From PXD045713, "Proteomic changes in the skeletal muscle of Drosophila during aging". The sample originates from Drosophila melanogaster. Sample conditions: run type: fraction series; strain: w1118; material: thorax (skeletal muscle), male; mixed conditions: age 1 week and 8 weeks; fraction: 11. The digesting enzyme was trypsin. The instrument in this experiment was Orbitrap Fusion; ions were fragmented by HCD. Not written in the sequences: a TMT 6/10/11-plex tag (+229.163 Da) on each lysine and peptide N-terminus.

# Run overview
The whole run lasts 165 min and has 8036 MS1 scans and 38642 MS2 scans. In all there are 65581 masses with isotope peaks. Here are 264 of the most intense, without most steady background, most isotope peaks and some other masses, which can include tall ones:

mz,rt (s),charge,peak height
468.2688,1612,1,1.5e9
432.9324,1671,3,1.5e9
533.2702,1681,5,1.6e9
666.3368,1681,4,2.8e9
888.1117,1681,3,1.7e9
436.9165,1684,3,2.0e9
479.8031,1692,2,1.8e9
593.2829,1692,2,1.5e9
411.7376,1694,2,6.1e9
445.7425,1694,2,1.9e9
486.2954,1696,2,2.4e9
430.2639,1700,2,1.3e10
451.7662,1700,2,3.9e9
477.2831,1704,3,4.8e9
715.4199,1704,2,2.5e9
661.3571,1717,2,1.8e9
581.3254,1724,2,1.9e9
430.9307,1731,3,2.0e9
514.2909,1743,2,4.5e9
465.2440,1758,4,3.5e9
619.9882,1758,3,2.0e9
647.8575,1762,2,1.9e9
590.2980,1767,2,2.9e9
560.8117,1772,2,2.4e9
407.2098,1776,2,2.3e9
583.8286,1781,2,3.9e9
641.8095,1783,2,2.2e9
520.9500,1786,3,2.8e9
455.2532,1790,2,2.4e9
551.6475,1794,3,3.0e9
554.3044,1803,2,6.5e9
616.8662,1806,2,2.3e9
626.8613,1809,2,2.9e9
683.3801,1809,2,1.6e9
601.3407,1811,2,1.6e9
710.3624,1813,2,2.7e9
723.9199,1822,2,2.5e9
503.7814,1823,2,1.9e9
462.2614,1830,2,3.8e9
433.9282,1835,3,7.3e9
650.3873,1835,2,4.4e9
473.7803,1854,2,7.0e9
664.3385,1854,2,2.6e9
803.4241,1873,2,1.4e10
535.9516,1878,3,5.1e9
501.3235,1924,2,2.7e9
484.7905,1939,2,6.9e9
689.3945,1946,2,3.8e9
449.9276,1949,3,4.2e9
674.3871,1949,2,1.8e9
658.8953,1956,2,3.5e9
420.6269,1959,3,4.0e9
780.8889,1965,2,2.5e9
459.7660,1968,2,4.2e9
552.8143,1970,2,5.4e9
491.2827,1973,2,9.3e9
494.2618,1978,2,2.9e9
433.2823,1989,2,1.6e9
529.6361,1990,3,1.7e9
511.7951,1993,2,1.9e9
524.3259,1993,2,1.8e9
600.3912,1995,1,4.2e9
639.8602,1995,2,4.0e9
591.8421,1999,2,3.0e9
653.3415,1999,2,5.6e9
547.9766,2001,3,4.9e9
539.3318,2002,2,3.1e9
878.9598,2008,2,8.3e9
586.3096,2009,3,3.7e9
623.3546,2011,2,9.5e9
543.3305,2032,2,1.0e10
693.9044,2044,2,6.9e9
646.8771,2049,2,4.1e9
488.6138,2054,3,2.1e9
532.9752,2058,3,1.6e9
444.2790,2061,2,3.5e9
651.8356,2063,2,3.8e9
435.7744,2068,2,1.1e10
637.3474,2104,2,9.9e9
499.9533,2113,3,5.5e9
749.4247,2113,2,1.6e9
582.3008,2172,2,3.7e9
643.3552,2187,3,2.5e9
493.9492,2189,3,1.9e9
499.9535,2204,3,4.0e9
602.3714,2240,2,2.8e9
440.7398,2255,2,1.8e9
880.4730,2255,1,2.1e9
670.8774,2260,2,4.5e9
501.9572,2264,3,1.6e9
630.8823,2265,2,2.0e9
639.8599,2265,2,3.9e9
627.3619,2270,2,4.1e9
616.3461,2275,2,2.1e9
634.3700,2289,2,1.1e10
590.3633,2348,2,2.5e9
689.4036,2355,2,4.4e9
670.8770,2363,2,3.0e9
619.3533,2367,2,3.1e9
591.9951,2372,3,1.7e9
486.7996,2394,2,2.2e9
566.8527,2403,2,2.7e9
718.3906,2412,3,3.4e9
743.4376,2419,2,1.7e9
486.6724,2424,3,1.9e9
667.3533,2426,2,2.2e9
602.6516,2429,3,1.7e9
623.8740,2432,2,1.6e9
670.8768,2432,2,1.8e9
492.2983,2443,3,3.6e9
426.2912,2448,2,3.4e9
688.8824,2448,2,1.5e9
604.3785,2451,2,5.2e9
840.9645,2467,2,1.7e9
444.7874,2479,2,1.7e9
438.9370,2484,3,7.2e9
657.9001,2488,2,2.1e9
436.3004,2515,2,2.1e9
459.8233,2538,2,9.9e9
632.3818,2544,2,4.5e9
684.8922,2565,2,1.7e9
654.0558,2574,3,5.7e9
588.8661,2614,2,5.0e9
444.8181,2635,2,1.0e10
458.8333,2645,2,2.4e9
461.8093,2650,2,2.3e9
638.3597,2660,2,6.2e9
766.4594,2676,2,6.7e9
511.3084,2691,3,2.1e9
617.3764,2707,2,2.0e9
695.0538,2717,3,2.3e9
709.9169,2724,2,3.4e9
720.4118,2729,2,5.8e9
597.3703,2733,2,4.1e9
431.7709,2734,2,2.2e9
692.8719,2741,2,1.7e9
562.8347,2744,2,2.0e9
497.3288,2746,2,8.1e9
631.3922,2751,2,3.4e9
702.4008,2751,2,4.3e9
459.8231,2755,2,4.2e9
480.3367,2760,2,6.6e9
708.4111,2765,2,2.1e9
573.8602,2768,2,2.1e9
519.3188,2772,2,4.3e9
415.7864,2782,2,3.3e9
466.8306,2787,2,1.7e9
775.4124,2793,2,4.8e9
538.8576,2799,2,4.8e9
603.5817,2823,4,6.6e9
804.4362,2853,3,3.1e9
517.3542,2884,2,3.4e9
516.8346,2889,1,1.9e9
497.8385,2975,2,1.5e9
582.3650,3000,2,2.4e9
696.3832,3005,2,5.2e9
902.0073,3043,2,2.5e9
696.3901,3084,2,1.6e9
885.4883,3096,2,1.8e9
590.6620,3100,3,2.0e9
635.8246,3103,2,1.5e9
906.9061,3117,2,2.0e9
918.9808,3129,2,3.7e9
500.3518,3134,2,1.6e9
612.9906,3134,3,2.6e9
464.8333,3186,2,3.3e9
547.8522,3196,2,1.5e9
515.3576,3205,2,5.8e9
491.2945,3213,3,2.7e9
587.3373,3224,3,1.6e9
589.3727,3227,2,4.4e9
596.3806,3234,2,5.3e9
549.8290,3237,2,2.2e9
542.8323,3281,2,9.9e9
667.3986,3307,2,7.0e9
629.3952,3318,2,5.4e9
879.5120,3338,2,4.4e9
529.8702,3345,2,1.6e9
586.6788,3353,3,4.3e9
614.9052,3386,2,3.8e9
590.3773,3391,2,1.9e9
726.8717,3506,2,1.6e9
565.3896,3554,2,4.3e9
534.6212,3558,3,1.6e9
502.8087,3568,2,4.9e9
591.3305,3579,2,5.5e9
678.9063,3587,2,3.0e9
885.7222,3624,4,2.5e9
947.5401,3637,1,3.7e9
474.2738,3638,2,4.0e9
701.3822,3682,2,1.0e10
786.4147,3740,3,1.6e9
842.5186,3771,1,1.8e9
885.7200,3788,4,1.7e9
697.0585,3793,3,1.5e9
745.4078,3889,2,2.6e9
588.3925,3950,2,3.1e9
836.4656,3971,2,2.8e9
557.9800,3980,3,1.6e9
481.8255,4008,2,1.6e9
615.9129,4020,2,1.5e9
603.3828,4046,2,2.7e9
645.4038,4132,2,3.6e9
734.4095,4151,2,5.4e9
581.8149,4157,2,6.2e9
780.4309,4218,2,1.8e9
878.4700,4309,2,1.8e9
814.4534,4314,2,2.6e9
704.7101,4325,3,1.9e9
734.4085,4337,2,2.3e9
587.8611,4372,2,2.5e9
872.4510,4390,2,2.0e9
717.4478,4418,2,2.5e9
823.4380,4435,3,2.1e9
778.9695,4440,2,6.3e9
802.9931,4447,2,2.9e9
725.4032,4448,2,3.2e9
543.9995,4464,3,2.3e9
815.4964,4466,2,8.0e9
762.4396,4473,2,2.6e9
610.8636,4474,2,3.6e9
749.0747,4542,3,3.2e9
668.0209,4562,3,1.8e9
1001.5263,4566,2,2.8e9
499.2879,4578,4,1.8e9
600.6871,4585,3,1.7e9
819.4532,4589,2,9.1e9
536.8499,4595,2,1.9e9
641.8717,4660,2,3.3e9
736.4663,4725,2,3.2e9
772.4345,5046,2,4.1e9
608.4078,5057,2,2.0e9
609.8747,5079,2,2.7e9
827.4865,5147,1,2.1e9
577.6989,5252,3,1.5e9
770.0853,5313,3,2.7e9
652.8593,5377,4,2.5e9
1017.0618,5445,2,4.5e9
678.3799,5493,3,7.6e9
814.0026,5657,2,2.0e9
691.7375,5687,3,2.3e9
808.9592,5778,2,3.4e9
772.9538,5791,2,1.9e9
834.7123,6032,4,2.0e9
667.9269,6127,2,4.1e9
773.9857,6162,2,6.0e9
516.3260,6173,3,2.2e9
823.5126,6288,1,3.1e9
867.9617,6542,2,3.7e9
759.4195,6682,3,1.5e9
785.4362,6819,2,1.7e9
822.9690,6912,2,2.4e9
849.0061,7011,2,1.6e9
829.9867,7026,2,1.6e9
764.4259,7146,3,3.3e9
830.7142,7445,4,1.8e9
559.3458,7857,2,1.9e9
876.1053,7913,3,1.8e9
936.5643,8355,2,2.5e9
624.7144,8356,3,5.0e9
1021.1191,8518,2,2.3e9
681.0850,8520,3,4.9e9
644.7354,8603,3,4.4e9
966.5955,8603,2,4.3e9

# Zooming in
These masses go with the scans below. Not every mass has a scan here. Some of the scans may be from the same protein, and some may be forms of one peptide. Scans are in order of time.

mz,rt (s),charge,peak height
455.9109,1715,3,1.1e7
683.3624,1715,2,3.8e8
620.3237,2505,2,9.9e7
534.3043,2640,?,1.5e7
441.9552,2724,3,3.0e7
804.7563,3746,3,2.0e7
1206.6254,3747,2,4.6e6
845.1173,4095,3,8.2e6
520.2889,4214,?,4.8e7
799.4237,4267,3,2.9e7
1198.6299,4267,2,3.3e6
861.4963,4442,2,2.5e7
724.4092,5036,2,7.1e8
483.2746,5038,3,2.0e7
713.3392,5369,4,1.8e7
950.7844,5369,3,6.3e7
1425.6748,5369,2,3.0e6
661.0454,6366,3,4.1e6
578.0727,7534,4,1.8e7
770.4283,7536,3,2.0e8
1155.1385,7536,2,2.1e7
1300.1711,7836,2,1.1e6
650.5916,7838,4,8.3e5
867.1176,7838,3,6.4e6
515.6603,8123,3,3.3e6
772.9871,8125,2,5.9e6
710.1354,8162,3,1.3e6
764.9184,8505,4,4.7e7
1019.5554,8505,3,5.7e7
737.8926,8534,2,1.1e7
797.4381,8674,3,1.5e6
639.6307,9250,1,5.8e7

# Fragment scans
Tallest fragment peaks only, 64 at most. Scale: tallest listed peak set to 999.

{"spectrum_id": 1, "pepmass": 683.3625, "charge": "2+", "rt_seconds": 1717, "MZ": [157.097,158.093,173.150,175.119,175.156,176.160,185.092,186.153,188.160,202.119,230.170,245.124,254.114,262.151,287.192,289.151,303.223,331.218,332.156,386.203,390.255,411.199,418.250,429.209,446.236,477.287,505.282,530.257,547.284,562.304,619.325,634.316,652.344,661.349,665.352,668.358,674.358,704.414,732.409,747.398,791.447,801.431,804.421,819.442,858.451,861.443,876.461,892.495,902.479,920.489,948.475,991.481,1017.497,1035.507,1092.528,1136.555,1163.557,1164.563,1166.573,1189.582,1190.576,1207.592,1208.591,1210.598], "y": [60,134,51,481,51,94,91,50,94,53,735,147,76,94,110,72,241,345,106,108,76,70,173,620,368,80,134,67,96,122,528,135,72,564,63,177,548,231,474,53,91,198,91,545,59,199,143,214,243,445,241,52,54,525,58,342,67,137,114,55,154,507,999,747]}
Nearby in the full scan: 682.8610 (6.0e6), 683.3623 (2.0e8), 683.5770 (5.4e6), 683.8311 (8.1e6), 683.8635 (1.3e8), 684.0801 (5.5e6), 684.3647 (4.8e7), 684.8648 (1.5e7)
Top candidate: TSSGGLSTPSSR
Est. probability: 99%
Fragment annotation: int PS-CO 157.097, y1-NH3 158.093, y1 175.119, int PS 185.092, whole tag 230.170, y2-NH3 245.124, y2 262.151, a1 303.223, b1 331.218, y3-NH3 332.156, a2 390.255, b2 418.250, y4-NH3 429.209, y4 446.236, a3 477.287, b3 505.282, y5-NH3 530.257, y5 547.284, b4 562.304, b5 619.325, y6 634.316, prec-H2O++ 674.358, a6 704.414, b6 732.409, y7 747.398, a7 791.447, b7-H2O 801.431, y8 804.421, b7 819.442, y9 861.443, a8 892.495, b8-H2O 902.479, b8 920.489, y10 948.475, y11-H2O 1017.497, y11 1035.507

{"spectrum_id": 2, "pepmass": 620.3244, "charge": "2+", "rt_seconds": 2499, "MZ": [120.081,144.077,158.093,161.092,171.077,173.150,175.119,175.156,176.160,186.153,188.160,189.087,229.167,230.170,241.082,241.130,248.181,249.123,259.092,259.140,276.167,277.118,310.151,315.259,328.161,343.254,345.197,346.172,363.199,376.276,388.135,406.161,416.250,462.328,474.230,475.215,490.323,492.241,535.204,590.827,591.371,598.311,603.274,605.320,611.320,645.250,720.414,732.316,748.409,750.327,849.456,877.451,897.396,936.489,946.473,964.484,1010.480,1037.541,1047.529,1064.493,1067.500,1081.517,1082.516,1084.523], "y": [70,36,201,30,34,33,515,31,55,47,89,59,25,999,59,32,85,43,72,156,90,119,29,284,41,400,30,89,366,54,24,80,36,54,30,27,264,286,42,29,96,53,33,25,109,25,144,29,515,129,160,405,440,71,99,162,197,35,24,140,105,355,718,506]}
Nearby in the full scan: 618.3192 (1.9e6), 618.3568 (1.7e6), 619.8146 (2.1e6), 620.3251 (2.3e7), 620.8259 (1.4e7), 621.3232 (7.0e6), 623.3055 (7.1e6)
Top candidate: LFEEESTR
Est. probability: 99%
Fragment annotation: imm F 120.081, y1-NH3 158.093, int ST-CO 161.092, int ST-H2O 171.077, y1 175.119, int ST 189.087, whole tag 230.170, int EE-H2O 241.082, int FE-CO 249.123, int EE 259.092, y2-NH3 259.140, y2 276.167, int FE 277.118, a1 315.259, b1 343.254, y3-NH3 346.172, y3 363.199, int EEE 388.135, int FEE 406.161, a2 462.328, y4-H2O 474.230, y4-NH3 475.215, b2 490.323, y4 492.241, int FEEE 535.204, a3 591.371, y5-H2O 603.274, prec-H2O++ 611.320, a4 720.414, y6-H2O 732.316, b4 748.409, y6 750.327, a5 849.456, b5 877.451, y7 897.396, a6 936.489, b6-H2O 946.473, b6 964.484, b7-H2O 1047.529

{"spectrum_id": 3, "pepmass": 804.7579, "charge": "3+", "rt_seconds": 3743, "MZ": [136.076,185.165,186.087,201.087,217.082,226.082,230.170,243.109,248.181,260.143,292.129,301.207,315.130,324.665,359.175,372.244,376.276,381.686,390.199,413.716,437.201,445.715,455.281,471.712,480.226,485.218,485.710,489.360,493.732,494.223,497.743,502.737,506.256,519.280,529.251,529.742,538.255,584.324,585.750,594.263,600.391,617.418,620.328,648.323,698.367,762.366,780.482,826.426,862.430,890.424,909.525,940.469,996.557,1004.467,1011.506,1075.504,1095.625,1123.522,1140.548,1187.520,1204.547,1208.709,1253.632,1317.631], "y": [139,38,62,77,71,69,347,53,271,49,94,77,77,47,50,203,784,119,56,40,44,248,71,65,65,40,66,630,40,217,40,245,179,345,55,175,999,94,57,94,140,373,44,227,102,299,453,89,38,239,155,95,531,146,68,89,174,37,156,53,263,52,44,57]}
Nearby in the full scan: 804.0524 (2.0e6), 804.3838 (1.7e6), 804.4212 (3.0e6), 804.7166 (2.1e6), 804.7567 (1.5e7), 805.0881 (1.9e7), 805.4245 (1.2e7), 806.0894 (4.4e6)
Top candidate: AAM[Oxidation]ENQNAELVSEYQLK
Est. probability: 99%
Fragment annotation: imm Y 136.076, int NA 186.087, int AE 201.087, int SE 217.082, whole tag 230.170, int NQ 243.109, int YQ 292.129, b1 301.207, int NAE 315.130, b2 372.244, y1 376.276, b3-CH4SO 455.281, y2 489.360, b3 519.280, b4-CH4SO 584.324, y3-NH3 600.391, y3 617.418, a4 620.328, b4 648.323, b5-CH4SO 698.367, b5 762.366, y4 780.482, b6-CH4SO 826.426, a6 862.430, b6 890.424, y5 909.525, b7-CH4SO 940.469, y6 996.557, b7 1004.467, b8-CH4SO 1011.506, b8 1075.504, y7 1095.625, b9-CH4SO 1140.548, b9-NH3 1187.520, b9 1204.547, y8 1208.709, b10-CH4SO 1253.632, b10 1317.631

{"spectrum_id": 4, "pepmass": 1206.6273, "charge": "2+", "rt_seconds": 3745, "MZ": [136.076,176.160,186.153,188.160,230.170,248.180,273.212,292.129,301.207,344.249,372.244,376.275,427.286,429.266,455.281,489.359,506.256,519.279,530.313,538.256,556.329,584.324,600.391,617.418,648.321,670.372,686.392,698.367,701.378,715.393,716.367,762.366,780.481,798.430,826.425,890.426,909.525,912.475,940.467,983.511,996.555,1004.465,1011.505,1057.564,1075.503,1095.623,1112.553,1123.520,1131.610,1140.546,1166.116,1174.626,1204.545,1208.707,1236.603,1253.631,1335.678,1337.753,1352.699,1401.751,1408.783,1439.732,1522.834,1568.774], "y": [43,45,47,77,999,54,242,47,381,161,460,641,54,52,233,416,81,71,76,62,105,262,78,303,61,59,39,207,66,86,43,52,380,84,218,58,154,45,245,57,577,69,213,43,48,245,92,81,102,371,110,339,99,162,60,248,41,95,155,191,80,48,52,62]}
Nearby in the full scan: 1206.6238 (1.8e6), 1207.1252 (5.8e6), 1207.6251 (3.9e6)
The same neutral mass as scan 3, at another charge and at about the same time. The peaks in common include scan 3's y1, y2, y3, y4, y5, y6, y7 and y8.
Top candidate: AAM[Oxidation]ENQNAELVSEYQLK
Est. probability: 99%
Fragment annotation: imm Y 136.076, whole tag 230.170, a1 273.212, int YQ 292.129, b1 301.207, a2 344.249, b2 372.244, y1 376.275, b3-CH4SO 455.281, y2 489.359, b3 519.279, b4-CH4SO 584.324, y3-NH3 600.391, y3 617.418, b4 648.321, b5-CH4SO 698.367, b5 762.366, y4 780.481, b6-CH4SO 826.425, b6 890.426, y5 909.525, b7-CH4SO 940.467, y6 996.555, b7 1004.465, b8-CH4SO 1011.505, b8 1075.503, y7 1095.623, b9-CH4SO 1140.546, prec-CH4SO++ 1174.626, b9 1204.545, y8 1208.707, b10-CH4SO 1253.631, y9 1337.753, b11-CH4SO 1352.699, y10 1408.783, b12-CH4SO 1439.732, y11 1522.834, b13-CH4SO 1568.774

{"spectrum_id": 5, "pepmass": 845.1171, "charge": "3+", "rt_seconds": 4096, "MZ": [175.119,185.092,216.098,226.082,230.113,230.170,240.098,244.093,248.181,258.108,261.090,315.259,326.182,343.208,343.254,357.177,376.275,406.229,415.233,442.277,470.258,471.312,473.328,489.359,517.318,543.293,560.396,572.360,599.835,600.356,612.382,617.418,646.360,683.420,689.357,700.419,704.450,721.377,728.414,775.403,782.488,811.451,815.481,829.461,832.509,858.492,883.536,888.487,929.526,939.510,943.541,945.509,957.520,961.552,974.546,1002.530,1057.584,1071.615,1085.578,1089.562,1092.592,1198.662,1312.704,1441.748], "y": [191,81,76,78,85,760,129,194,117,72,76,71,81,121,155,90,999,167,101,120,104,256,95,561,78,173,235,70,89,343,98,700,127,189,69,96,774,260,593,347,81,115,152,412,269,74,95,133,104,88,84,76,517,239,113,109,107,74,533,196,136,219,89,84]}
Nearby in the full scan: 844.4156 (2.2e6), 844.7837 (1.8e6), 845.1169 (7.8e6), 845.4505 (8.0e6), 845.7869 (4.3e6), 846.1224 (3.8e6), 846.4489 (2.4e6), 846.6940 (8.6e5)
Top candidate: LQEQTQQLNEMEQSGALK
Est. probability: 99%
Fragment annotation: int QS 216.098, int NE-H2O 226.082, int QT 230.113, whole tag 230.170, int QE-H2O 240.098, int NE 244.093, int QE 258.108, int EM 261.090, a1 315.259, b1 343.254, int LNE 357.177, y1 376.275, b2 471.312, y2 489.359, y3 560.396, a3 572.360, b3 600.356, y4 617.418, a4 700.419, y5 704.450, b4 728.414, b5-H2O 811.451, y6-NH3 815.481, b5 829.461, y6 832.509, a6 929.526, b6-H2O 939.510, y7-H2O 943.541, b6 957.520, y7 961.552, a7 1057.584, b7 1085.578, y8 1092.592, b8 1198.662, b9 1312.704, b10 1441.748

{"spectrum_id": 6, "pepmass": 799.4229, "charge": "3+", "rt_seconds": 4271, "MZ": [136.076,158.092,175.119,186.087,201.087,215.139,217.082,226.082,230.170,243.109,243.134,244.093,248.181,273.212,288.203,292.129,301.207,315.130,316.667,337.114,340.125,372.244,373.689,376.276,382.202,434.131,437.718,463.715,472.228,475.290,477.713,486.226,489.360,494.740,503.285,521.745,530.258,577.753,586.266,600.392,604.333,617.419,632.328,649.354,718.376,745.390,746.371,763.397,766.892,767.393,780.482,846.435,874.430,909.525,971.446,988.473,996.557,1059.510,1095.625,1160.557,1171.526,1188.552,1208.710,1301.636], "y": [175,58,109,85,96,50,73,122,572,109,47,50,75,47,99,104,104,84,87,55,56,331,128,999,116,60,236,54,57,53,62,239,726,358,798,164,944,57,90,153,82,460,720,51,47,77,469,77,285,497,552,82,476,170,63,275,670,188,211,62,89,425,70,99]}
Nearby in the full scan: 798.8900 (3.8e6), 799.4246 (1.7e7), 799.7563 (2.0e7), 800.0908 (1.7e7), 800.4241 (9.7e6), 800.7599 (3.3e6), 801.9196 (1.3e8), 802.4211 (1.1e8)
Against scan 4, this peptide measures about 15.99 Da lighter. Shared peaks include that scan's y1, y2, y3, y4, y5, y6, y7 and y8. Shifted by that mass: scan 4's b3 to 503.285, b4 to 632.328, b5 to 746.371, b6 to 874.430, b7 to 988.473.
Top candidate: AAMENQNAELVSEYQLK
Est. probability: 99%
Fragment annotation: imm Y 136.076, int NA-CO 158.092, int NA 186.087, int AE 201.087, int EL-CO 215.139, int SE 217.082, int EN-H2O 226.082, whole tag 230.170, int NQ 243.109, int EL 243.134, int EN 244.093, a1 273.212, int YQ 292.129, b1 301.207, int NAE 315.130, b2 372.244, y1 376.276, a3 475.290, y2 489.360, b3 503.285, y3-NH3 600.392, a4 604.333, y3 617.419, b4 632.328, a5 718.376, b5 746.371, y4 780.482, a6 846.435, b6 874.430, y5 909.525, b7-NH3 971.446, b7 988.473, y6 996.557, b8 1059.510, y7 1095.625, a9 1160.557, b9-NH3 1171.526, b9 1188.552, y8 1208.710, b10 1301.636

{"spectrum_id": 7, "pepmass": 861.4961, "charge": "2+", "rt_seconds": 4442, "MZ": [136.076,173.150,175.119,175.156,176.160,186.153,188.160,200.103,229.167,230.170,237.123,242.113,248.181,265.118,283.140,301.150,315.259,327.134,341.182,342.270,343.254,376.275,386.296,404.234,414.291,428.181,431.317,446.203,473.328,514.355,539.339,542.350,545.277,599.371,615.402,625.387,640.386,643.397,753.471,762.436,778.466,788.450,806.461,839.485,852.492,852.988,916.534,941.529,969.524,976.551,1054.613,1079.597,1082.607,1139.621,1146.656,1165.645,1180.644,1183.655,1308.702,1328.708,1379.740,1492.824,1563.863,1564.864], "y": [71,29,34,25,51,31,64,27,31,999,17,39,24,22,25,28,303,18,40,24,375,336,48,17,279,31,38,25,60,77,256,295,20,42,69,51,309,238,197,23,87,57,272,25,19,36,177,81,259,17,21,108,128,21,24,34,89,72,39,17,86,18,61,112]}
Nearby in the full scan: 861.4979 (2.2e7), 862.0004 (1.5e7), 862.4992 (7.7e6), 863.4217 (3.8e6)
Top candidate: IAQTYYLTYK
Est. probability: 99%
Fragment annotation: imm Y 136.076, int AQ 200.103, whole tag 230.170, int TY-CO 237.123, int TY 265.118, int AQT-H2O 283.140, int AQT 301.150, a1 315.259, int YY 327.134, b1 343.254, y1 376.275, a2 386.296, b2 414.291, int TYY 428.181, a3 514.355, y2 539.339, b3 542.350, a4 615.402, b4-H2O 625.387, y3 640.386, b4 643.397, y4 753.471, a5 778.466, b5-H2O 788.450, b5 806.461, prec-H2O++ 852.492, prec-NH3++ 852.988, y5 916.534, a6 941.529, b6 969.524, a7 1054.613, y6 1079.597, b7 1082.607, b8-H2O 1165.645, y7 1180.644, b8 1183.655, y8 1308.702, b9-H2O 1328.708, y9 1379.740

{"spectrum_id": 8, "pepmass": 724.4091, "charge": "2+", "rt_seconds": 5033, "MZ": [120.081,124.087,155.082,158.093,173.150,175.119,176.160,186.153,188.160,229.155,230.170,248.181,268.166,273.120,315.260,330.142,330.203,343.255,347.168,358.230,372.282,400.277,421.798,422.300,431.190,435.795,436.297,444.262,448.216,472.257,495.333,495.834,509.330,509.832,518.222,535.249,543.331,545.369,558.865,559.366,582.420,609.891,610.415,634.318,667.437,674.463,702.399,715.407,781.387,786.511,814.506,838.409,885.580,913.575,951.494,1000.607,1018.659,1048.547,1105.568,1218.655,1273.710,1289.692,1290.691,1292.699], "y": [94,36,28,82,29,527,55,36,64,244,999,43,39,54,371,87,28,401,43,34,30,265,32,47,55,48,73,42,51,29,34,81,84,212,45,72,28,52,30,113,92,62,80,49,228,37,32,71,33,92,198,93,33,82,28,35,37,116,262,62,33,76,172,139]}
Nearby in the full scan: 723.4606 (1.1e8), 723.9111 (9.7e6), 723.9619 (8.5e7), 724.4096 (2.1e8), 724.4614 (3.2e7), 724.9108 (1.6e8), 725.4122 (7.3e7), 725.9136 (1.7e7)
Top candidate: LGPLGFVSTGDR
Est. probability: 99%
Fragment annotation: imm F 120.081, int GP 155.082, y1-NH3 158.093, y1 175.119, whole tag 230.170, int GPL 268.166, y2-NH3 273.120, a1 315.260, y3-NH3 330.142, b1 343.255, y3 347.168, a2 372.282, b2 400.277, y4-NH3 431.190, y4 448.216, y5-NH3 518.222, y5 535.249, a4 582.420, b4 610.415, y6 634.318, b5 667.437, prec-H2O++ 715.407, y7 781.387, a6 786.511, b6 814.506, y8 838.409, a7 885.580, b7 913.575, y9 951.494, b8 1000.607, y10 1048.547, y11 1105.568, b11 1273.710

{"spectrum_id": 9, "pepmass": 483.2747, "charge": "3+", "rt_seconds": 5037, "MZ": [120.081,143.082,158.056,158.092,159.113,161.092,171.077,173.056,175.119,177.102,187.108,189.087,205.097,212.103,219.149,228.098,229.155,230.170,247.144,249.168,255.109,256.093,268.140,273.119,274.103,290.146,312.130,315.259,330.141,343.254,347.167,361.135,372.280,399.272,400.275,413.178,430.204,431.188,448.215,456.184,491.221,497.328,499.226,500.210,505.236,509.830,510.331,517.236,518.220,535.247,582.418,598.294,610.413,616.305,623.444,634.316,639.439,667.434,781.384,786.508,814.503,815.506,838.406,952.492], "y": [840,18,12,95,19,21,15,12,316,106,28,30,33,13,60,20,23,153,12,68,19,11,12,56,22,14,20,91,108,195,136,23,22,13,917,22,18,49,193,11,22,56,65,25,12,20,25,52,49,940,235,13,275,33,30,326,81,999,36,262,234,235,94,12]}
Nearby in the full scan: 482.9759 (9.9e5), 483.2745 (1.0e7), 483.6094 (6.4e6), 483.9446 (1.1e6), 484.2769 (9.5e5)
The same neutral mass as scan 8, at another charge and at about the same time. The peaks in common include that scan's b6, y1, y3, y4, y5, y6, y7 and y8.
Top candidate: LGPLGFVSTGDR
Est. probability: 99%
Fragment annotation: imm F 120.081, y1-NH3 158.092, int VS-CO 159.113, int ST-CO 161.092, int ST-H2O 171.077, int GD 173.056, y1 175.119, int GF-CO 177.102, int VS 187.108, int ST 189.087, int GF 205.097, int FV-CO 219.149, whole tag 230.170, int FV 247.144, int TGD-H2O 256.093, y2-NH3 273.119, int TGD 274.103, y2 290.146, a1 315.259, y3-NH3 330.141, b1 343.254, y3 347.167, int STGD 361.135, a2 372.280, b2 400.275, y4-H2O 430.204, y4-NH3 431.188, y4 448.215, b3 497.328, y5-H2O 517.236, y5-NH3 518.220, y5 535.247, a4 582.418, b4 610.413, y6-H2O 616.305, y6 634.316, a5 639.439, b5 667.434, y7 781.384, a6 786.508, b6 814.503, b6 iso1 815.506, y8 838.406

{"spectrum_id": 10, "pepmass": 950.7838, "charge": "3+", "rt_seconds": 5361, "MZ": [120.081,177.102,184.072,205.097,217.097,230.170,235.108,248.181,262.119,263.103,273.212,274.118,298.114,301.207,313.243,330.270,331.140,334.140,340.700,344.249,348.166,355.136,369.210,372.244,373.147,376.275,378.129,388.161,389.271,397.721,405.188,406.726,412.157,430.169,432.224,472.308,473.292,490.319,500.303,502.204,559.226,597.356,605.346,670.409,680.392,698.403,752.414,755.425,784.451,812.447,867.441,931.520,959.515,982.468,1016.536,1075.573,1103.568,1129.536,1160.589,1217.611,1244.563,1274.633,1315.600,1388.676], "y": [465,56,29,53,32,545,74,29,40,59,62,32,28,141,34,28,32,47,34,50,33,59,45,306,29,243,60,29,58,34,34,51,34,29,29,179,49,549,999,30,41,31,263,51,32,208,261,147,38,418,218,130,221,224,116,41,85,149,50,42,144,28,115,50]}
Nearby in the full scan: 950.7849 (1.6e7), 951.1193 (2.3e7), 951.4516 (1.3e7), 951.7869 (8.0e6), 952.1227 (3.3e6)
Top candidate: AAQPTGGFGSGGGGGFADFDDFDNK
Est. probability: 99%
Fragment annotation: imm F 120.081, int GF-CO 177.102, int GF 205.097, whole tag 230.170, int DF-CO 235.108, int GGF 262.119, int DF 263.103, a1 273.212, b1 301.207, int FAD 334.140, a2 344.249, b2 372.244, y1 376.275, int DFD 378.129, a3 472.308, y2-NH3 473.292, y2 490.319, b3 500.303, b4 597.356, y3 605.346, a5 670.409, b5-H2O 680.392, b5 698.403, y4 752.414, b6 755.425, a7 784.451, b7 812.447, y5 867.441, a8 931.520, b8 959.515, y6 982.468, b9 1016.536, a10 1075.573, b10 1103.568, y7 1129.536, b11 1160.589, b12 1217.611, y8 1244.563, b13 1274.633, y9 1315.600, b15 1388.676

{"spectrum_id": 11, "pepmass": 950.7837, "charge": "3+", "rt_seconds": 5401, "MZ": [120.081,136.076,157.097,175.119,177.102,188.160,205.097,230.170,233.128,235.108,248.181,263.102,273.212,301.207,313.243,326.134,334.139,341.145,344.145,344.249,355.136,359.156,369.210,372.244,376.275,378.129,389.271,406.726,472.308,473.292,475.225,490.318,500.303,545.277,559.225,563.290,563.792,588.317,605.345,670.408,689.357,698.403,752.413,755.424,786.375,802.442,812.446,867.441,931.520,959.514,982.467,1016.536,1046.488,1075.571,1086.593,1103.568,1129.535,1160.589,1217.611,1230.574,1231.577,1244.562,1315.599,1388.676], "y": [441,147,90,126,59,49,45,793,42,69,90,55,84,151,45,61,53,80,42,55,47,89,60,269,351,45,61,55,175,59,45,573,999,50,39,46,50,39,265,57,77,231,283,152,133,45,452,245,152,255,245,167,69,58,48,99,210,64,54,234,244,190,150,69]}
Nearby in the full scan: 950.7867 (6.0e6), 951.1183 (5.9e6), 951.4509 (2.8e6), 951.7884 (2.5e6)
Same precursor as scan 10. Recurring here: that scan's y2, y3, y4, y5, y6, y7, y8 and y9.
Top candidate: AAQPTGGFGSGGGGGFADFDDFDNK
Est. probability: 99%
Fragment annotation: imm F 120.081, int GF-CO 177.102, int GF 205.097, whole tag 230.170, int DF-CO 235.108, int DF 263.102, a1 273.212, b1 301.207, int FAD 334.139, a2 344.249, b2 372.244, y1 376.275, int DFD 378.129, a3 472.308, y2-NH3 473.292, y2 490.318, b3 500.303, y3-NH3 588.317, y3 605.345, a5 670.408, b5 698.403, y4 752.413, b6 755.424, b7 812.446, y5 867.441, a8 931.520, b8 959.514, y6 982.467, b9 1016.536, a10 1075.571, b10 1103.568, y7 1129.535, b11 1160.589, b12 1217.611, y8 1244.562, y9 1315.599, b15 1388.676

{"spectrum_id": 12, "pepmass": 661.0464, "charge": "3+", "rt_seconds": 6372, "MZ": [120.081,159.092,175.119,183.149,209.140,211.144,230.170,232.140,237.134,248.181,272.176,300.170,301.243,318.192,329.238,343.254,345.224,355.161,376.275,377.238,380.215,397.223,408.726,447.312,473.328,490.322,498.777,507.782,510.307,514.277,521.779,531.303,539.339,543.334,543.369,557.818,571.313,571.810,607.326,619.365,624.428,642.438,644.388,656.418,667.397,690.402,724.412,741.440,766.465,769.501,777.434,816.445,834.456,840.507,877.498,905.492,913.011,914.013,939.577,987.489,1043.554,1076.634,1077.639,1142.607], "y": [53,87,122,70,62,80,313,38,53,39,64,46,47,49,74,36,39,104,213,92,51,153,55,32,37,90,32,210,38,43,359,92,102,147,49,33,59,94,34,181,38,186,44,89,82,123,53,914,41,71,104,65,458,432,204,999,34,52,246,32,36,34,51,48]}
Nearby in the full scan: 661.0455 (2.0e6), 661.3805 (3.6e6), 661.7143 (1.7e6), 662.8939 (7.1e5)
Top candidate: FLEASGAHVVPIWIGR
Est. probability: 99%
Fragment annotation: imm F 120.081, imm W 159.092, y1 175.119, int PI-CO 183.149, int HV-CO 209.140, int PI 211.144, whole tag 230.170, y2 232.140, int HV 237.134, int IW-CO 272.176, int IW 300.170, y3 345.224, b1 377.238, int PIW 397.223, b2 490.322, int PIWI 510.307, y4-NH3 514.277, b8++ 521.779, y4 531.303, b9++ 571.313, b3 619.365, y5 644.388, b4 690.402, y6-NH3 724.412, y6 741.440, b5 777.434, b6-H2O 816.445, b6 834.456, y7 840.507, a7 877.498, b7 905.492, y8 939.577, y9 1076.634

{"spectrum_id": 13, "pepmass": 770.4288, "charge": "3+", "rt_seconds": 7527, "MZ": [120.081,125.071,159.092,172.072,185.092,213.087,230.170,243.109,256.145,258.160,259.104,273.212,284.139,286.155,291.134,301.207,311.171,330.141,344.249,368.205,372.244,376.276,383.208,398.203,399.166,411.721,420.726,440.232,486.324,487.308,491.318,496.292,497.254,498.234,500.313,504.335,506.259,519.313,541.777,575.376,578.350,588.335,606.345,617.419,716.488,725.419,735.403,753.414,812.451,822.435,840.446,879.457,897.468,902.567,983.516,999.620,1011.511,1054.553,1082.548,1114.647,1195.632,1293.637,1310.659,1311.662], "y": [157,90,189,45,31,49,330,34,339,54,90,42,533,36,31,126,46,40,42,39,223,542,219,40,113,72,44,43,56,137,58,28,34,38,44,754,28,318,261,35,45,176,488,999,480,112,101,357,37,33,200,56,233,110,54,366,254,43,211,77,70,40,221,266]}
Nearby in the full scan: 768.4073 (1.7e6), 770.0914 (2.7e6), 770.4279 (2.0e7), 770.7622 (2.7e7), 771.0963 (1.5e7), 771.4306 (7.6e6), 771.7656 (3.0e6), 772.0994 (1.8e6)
Top candidate: AAFSFSGNALDPWVIQK
Est. probability: 99%
Fragment annotation: imm F 120.081, imm W 159.092, int GN 172.072, int DP-CO 185.092, int DP 213.087, whole tag 230.170, int GNA 243.109, int PW-CO 256.145, int WV-CO 258.160, int SGN 259.104, a1 273.212, int PW 284.139, int WV 286.155, b1 301.207, int SGNA 330.141, a2 344.249, b2 372.244, y1 376.276, int PWV 383.208, int DPW 399.166, y2-H2O 486.324, y2-NH3 487.308, a3 491.318, int PWVI 496.292, int DPWV 498.234, y6++ 500.313, y2 504.335, b3 519.313, a4 578.350, b4-H2O 588.335, b4 606.345, y3 617.419, y4 716.488, a5 725.419, b5-H2O 735.403, b5 753.414, a6 812.451, b6-H2O 822.435, b6 840.446, b7-H2O 879.457, b7 897.468, y5 902.567, a8 983.516, y6 999.620, b8 1011.511, a9 1054.553, b9 1082.548, y7 1114.647, b10 1195.632, b11-NH3 1293.637, b11 1310.659, b11 iso1 1311.662

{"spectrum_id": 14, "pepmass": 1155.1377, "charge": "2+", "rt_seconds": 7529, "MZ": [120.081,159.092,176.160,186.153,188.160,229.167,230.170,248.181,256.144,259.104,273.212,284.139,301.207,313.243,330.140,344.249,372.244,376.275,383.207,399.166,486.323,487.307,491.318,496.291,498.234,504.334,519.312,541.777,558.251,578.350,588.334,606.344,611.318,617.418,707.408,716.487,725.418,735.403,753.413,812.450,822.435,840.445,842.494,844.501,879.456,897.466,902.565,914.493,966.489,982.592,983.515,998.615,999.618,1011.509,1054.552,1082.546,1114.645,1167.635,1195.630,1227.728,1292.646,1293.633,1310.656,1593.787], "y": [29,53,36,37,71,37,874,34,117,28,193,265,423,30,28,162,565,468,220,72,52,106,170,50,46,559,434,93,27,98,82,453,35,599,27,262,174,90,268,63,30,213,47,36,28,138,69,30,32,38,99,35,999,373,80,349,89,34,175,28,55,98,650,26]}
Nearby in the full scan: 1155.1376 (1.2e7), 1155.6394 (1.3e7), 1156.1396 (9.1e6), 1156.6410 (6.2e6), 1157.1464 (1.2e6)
The same neutral mass as scan 13, at another charge and at about the same time. Recurring here: scan 13's b11, y1, y2, y3, y4, y5, y6 and y7.
Top candidate: AAFSFSGNALDPWVIQK
Est. probability: 99%
Fragment annotation: imm F 120.081, imm W 159.092, whole tag 230.170, int PW-CO 256.144, int SGN 259.104, a1 273.212, int PW 284.139, b1 301.207, int SGNA 330.140, a2 344.249, b2 372.244, y1 376.275, int PWV 383.207, int DPW 399.166, y2-H2O 486.323, y2-NH3 487.307, a3 491.318, int PWVI 496.291, int DPWV 498.234, y2 504.334, b3 519.312, a4 578.350, b4-H2O 588.334, b4 606.344, y3 617.418, y4 716.487, a5 725.418, b5-H2O 735.403, b5 753.413, a6 812.450, b6-H2O 822.435, b6 840.445, b7-H2O 879.456, b7 897.466, y5 902.565, y6-NH3 982.592, a8 983.515, y6 999.618, b8 1011.509, a9 1054.552, b9 1082.546, y7 1114.645, a10 1167.635, b10 1195.630, y8 1227.728, b11-H2O 1292.646, b11-NH3 1293.633, b11 1310.656, b13 1593.787

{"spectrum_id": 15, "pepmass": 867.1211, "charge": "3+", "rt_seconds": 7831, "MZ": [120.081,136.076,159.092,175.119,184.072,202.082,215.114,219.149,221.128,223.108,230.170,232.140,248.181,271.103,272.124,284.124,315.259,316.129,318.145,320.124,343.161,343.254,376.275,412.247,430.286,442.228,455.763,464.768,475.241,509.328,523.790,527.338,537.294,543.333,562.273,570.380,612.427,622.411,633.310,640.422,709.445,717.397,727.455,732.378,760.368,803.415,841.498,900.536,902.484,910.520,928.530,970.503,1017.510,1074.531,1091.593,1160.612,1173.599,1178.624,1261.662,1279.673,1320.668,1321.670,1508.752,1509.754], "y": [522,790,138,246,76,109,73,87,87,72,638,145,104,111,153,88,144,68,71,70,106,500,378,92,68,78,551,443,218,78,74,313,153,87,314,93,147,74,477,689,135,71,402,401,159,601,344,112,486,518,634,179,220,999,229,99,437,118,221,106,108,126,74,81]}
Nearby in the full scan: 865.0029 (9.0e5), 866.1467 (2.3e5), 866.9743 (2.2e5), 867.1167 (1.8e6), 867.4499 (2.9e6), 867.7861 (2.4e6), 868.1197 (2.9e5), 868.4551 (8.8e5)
Top candidate: LPSISNSYSTFVGDVAVASGWGR
Est. probability: 99%
Fragment annotation: imm F 120.081, imm Y 136.076, imm W 159.092, y1 175.119, int SN-H2O 184.072, int SN 202.082, y2-NH3 215.114, whole tag 230.170, y2 232.140, int VGD 272.124, a1 315.259, int GDVA 343.161, b1 343.254, y4 475.241, b3-H2O 509.328, b3 527.338, y5 562.273, a4 612.427, b4-H2O 622.411, y6 633.310, b4 640.422, b5-H2O 709.445, b5 727.455, y7 732.378, y8 803.415, b6 841.498, a7 900.536, y9 902.484, b7-H2O 910.520, b7 928.530, y10 1017.510, y11 1074.531, b8 1091.593, b9-H2O 1160.612, y12 1173.599, b9 1178.624, b10-H2O 1261.662, b10 1279.673, y13 1320.668, y13 iso1 1321.670, y15 1508.752, y15 iso1 1509.754

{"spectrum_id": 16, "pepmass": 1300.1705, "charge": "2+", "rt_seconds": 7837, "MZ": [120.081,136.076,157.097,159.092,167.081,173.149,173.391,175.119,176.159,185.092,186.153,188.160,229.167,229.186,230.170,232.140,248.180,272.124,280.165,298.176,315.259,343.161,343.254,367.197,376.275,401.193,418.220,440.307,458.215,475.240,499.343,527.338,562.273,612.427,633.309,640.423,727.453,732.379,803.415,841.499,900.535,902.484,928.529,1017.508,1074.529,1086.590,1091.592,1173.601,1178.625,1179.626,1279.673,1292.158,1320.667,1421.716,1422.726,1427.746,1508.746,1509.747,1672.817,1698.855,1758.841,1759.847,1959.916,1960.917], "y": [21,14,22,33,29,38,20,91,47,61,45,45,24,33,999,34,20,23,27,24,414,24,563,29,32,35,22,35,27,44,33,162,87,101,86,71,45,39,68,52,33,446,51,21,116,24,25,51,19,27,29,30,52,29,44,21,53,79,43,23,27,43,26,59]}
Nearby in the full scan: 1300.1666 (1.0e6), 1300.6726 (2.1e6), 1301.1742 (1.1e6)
Same neutral mass as scan 15, at another charge and at about the same time. The peaks in common include that scan's y7, y8, y9, y10, y11, y12, y13 and y15.
Top candidate: LPSISNSYSTFVGDVAVASGWGR
Est. probability: 99%
Fragment annotation: imm F 120.081, imm Y 136.076, int VG 157.097, imm W 159.092, int PS-H2O 167.081, y1 175.119, int PS 185.092, whole tag 230.170, y2 232.140, int VGD 272.124, int PSI-H2O 280.165, int PSI 298.176, a1 315.259, int GDVA 343.161, b1 343.254, y3-NH3 401.193, y3 418.220, b2 440.307, y4-NH3 458.215, y4 475.240, a3 499.343, b3 527.338, y5 562.273, a4 612.427, y6 633.309, b4 640.423, b5 727.453, y7 732.379, y8 803.415, b6 841.499, a7 900.535, y9 902.484, b7 928.529, y10 1017.508, y11 1074.529, b8 1091.592, y12 1173.601, b9 1178.625, b9 iso1 1179.626, b10 1279.673, y13 1320.667, y14 1421.716, y14 iso1 1422.726, y15 1508.746, y15 iso1 1509.747, y17 1758.841, y17 iso1 1759.847, y19 1959.916, y19 iso1 1960.917

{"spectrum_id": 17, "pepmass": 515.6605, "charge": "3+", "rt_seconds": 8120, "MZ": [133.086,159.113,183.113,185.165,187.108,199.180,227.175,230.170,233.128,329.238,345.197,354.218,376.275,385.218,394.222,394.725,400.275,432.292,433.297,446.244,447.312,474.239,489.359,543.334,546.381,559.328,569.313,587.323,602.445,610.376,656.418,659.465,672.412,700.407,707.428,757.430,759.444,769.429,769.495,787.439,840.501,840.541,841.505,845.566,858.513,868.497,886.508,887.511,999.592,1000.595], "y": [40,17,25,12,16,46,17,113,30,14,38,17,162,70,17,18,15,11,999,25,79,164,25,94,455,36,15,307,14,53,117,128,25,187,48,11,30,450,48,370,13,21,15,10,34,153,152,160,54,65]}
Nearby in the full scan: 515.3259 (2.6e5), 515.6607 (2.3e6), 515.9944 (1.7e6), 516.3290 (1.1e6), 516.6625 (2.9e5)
Top candidate: DELLSVLLGK
Est. probability: 99%
Fragment annotation: int SV-CO 159.113, int SV 187.108, int LL-CO 199.180, int LL 227.175, whole tag 230.170, b1 345.197, y1 376.275, y2 433.297, a2 446.244, b2 474.239, y3 546.381, a3 559.328, b3-H2O 569.313, b3 587.323, y4 659.465, a4 672.412, b4 700.407, a5 759.444, b5-H2O 769.429, b5 787.439, y6 845.566, a6 858.513, b6-H2O 868.497, b6 886.508, b6 iso1 887.511, b7 999.592, b7 iso1 1000.595

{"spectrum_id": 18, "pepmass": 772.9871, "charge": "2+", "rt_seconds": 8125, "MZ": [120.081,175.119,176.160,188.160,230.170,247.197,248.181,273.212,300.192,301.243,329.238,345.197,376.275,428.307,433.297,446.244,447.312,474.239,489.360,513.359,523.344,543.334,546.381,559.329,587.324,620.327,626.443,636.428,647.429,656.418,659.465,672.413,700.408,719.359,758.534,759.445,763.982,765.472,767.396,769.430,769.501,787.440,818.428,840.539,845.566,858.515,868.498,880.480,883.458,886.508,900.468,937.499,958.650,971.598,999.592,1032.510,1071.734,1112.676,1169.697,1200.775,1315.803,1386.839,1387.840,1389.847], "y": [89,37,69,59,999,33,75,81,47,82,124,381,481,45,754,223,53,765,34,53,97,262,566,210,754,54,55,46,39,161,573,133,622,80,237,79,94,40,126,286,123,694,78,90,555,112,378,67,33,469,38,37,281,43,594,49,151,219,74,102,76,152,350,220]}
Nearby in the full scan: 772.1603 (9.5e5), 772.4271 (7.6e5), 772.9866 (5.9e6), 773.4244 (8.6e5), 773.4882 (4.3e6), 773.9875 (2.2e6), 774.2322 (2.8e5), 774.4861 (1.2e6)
Same neutral mass as scan 17, at another charge and at about the same time. The peaks in common include scan 17's b5, b6, b7, y1, y2, y3, y4 and y6.
Top candidate: DELLSVLLGK
Est. probability: 99%
Fragment annotation: whole tag 230.170, int LSV 300.192, b1 345.197, y1 376.275, y2 433.297, a2 446.244, b2 474.239, y3 546.381, a3 559.329, b3 587.324, y4 659.465, a4 672.413, b4 700.408, y5 758.534, a5 759.445, prec-H2O++ 763.982, b5-H2O 769.430, b5 787.440, y6 845.566, a6 858.515, b6-H2O 868.498, b6 886.508, y7 958.650, a7 971.598, b7 999.592, y8 1071.734, b8 1112.676, b9 1169.697, y9 1200.775
Looks chimeric with: MSATFIGNSTAIQELFK/3 at m/z 772.76, with y2 523.344, b4 620.327, y3 636.428, y4 765.472, b5 767.396, b6 880.480, b7 937.499

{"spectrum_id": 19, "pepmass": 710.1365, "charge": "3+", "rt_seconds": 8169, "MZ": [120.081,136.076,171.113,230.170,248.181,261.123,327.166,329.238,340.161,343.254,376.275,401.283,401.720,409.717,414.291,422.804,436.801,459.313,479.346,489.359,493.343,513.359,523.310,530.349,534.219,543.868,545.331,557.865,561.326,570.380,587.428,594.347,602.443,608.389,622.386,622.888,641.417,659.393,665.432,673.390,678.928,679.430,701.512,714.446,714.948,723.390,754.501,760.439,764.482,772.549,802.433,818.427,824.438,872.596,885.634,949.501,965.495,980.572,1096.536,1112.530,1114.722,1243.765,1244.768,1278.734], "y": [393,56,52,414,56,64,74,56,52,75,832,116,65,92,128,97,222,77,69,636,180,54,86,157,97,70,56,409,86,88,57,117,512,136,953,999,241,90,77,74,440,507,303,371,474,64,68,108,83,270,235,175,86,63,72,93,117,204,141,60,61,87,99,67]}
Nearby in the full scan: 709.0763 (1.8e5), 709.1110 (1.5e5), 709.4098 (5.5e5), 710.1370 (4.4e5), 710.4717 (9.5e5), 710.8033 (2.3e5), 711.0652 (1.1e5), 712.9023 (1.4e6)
Top candidate: KITALEELAVIIK
Est. probability: 99%
Fragment annotation: int AV 171.113, whole tag 230.170, y1 376.275, b3++ 401.283, b4++ 436.801, y2 489.359, b5++ 493.343, b6++ 557.865, b1 587.428, y3 602.443, b7++ 622.386, b7++ iso1 622.888, b8++ 678.928, b8++ iso1 679.430, y4 701.512, b9++ 714.446, y11++ 714.948, y5 772.549, b4 872.596, y6 885.634, b6 1114.722, b7 1243.765, b7 iso1 1244.768

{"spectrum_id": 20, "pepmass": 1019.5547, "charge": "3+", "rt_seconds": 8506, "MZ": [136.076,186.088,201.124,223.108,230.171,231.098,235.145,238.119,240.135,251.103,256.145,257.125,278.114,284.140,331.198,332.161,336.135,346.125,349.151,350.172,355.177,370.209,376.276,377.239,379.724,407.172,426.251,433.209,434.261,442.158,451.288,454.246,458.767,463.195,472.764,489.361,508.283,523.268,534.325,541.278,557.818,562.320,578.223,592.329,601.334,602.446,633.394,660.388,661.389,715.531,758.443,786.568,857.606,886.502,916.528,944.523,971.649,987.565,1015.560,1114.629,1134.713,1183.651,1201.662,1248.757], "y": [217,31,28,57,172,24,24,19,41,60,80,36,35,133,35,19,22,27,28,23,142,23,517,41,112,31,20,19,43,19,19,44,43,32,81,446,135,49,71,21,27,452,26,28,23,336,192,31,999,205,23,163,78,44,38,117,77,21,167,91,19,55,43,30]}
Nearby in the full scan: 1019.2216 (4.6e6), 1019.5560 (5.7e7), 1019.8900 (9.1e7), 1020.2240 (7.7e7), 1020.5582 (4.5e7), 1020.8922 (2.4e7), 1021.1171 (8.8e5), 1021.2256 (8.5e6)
Top candidate: FGQVPWAVSYVTEDGGYNAALLLK
Est. probability: 99%
Fragment annotation: imm Y 136.076, int GQ 186.088, int VT 201.124, int SY-CO 223.108, whole tag 230.171, int TE 231.098, int SY 251.103, int PW-CO 256.145, int NAA 257.125, int YN 278.114, int PW 284.140, int VSY-H2O 332.161, int TED 346.125, int YNA 349.151, int VSY 350.172, int PWA 355.177, int NAAL 370.209, y1 376.276, b1 377.239, b2 434.261, int VPWA 454.246, y2 489.361, a3 534.325, int PWAVS 541.278, b3 562.320, y3 602.446, a4 633.394, b4 661.389, y4 715.531, b5 758.443, y5 786.568, y6 857.606, a6 916.528, b6 944.523, y7 971.649, a7 987.565, b7 1015.560, b8 1114.629, y8 1134.713, b9-H2O 1183.651, b9 1201.662, y10 1248.757

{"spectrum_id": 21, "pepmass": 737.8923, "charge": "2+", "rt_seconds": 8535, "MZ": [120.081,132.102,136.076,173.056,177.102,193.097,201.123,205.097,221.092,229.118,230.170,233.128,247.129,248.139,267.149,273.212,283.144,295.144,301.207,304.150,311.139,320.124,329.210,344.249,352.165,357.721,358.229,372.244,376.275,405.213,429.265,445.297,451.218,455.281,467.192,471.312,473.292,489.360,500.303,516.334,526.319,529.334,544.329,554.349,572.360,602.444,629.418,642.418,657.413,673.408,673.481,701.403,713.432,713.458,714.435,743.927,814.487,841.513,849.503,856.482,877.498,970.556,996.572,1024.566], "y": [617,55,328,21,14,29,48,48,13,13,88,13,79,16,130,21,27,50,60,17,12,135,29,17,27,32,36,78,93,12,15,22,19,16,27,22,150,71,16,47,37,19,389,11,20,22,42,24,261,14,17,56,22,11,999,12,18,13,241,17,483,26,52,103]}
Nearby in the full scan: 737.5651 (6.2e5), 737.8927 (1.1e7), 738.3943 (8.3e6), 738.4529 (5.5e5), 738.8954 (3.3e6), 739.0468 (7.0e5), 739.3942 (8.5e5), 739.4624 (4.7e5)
Top candidate: AATALGYFFGDI
Est. probability: 99%
Fragment annotation: imm F 120.081, y1 132.102, imm Y 136.076, int GD 173.056, int FG-CO 177.102, int GY-CO 193.097, int FG 205.097, int GY 221.092, y2-H2O 229.118, whole tag 230.170, y2 247.129, int FF-CO 267.149, a1 273.212, int YF-CO 283.144, int FF 295.144, b1 301.207, y3 304.150, int YF 311.139, int FGD 320.124, a2 344.249, int FFG 352.165, b2 372.244, int ALGY 405.213, a3 445.297, y4 451.218, b3-H2O 455.281, int FFGD 467.192, b3 473.292, a4 516.334, b4-H2O 526.319, b4 544.329, a5 629.418, b5 657.413, b6 714.435, a7 849.503, b7 877.498, a8 996.572, b8 1024.566

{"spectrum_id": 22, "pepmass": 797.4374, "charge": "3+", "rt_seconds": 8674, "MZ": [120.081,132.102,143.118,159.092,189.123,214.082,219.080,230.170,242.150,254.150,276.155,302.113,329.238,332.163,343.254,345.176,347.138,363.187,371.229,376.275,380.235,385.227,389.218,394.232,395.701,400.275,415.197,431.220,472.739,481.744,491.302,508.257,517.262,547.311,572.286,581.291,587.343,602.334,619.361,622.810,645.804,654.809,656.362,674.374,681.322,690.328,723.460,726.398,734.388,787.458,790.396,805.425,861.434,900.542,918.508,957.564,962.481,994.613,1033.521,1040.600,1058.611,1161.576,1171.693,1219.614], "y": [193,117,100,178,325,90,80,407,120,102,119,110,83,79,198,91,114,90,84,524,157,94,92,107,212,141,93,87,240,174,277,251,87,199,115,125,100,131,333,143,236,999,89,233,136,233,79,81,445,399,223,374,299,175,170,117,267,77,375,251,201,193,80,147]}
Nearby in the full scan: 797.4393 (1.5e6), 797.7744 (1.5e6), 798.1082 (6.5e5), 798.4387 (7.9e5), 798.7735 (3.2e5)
Top candidate: LPM[Oxidation]SILGTIWDLADQDK
Est. probability: 99%
Fragment annotation: imm W 159.092, whole tag 230.170, int WD 302.113, b1 343.254, int SILG 371.229, y1 376.275, int IWD 415.197, y2 491.302, b3 587.343, y3-NH3 602.334, y3 619.361, b4-H2O 656.362, b4 674.374, b5-CH4SO 723.460, y4 734.388, b5 787.458, y5 805.425, b6 900.542, y6 918.508, b7 957.564, b8-CH4SO 994.613, b8-H2O 1040.600, b8 1058.611, b9 1171.693, y8 1219.614

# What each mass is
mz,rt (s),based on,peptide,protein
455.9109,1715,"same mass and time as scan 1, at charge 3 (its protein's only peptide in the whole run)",TSSGGLSTPSSR,MIP08801p (C0PVA5) (rests on one peptide)
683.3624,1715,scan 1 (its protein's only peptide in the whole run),TSSGGLSTPSSR,MIP08801p (C0PVA5) (rests on one peptide)
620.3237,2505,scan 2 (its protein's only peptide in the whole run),LFEEESTR,ens (rests on one peptide)
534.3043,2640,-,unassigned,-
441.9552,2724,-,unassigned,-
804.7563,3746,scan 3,AAM[Oxidation]ENQNAELVSEYQLK,Eps-15
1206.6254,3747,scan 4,AAM[Oxidation]ENQNAELVSEYQLK,Eps-15
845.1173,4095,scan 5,LQEQTQQLNEMEQSGALK,RE58741p (Q32KE8)
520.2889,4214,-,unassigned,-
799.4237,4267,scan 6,AAMENQNAELVSEYQLK,Eps-15
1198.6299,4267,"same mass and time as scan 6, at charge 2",AAMENQNAELVSEYQLK,Eps-15
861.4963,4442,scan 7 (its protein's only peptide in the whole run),IAQTYYLTYK,Prosalpha2 (rests on one peptide)
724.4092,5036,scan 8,LGPLGFVSTGDR,Est-6
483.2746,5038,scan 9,LGPLGFVSTGDR,Est-6
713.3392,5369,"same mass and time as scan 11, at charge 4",AAQPTGGFGSGGGGGFADFDDFDNK,Eps-15
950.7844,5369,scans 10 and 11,AAQPTGGFGSGGGGGFADFDDFDNK,Eps-15
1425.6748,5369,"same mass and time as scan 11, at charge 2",AAQPTGGFGSGGGGGFADFDDFDNK,Eps-15
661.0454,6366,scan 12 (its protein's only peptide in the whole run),FLEASGAHVVPIWIGR,l(3)72Dr (rests on one peptide)
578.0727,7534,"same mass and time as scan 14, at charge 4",AAFSFSGNALDPWVIQK,Est-6
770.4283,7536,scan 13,AAFSFSGNALDPWVIQK,Est-6
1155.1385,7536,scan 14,AAFSFSGNALDPWVIQK,Est-6
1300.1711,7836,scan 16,LPSISNSYSTFVGDVAVASGWGR,Jon65Aiv
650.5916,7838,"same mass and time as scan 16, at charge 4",LPSISNSYSTFVGDVAVASGWGR,Jon65Aiv
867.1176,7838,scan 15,LPSISNSYSTFVGDVAVASGWGR,Jon65Aiv
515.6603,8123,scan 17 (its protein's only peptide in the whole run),DELLSVLLGK,"Uncharacterized protein, isoform C (A8DY97) (rests on one peptide)"
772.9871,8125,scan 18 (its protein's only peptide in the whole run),DELLSVLLGK,"Uncharacterized protein, isoform C (A8DY97) (rests on one peptide)"
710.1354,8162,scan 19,KITALEELAVIIK,RE58741p (Q32KE8)
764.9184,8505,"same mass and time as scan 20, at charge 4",FGQVPWAVSYVTEDGGYNAALLLK,Est-6
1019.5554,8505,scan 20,FGQVPWAVSYVTEDGGYNAALLLK,Est-6
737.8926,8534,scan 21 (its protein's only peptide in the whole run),AATALGYFFGDI,c11.1 (rests on one peptide)
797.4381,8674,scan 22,LPM[Oxidation]SILGTIWDLADQDK,Eps-15
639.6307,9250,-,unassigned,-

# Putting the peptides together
- Scans 3, 4, 6, 10, 11 and 22: 3 peptides of Epidermal growth factor receptor pathway substrate clone 15, isoform A (Eps-15, Q9W111). These scans cover residues 165-181, 604-620 and 789-813 of its 1253 residues.
- Scans 5 and 19: 2 peptides of RE58741p (CG3532, Q32KE8). These scans cover residues 321-333 and 535-552 of its 1135 residues.
- Scans 8, 9, 13, 14 and 20: 3 peptides of Esterase-6 (Est-6, P08171). These scans cover residues 160-171, 230-246 and 327-350 of its 544 residues.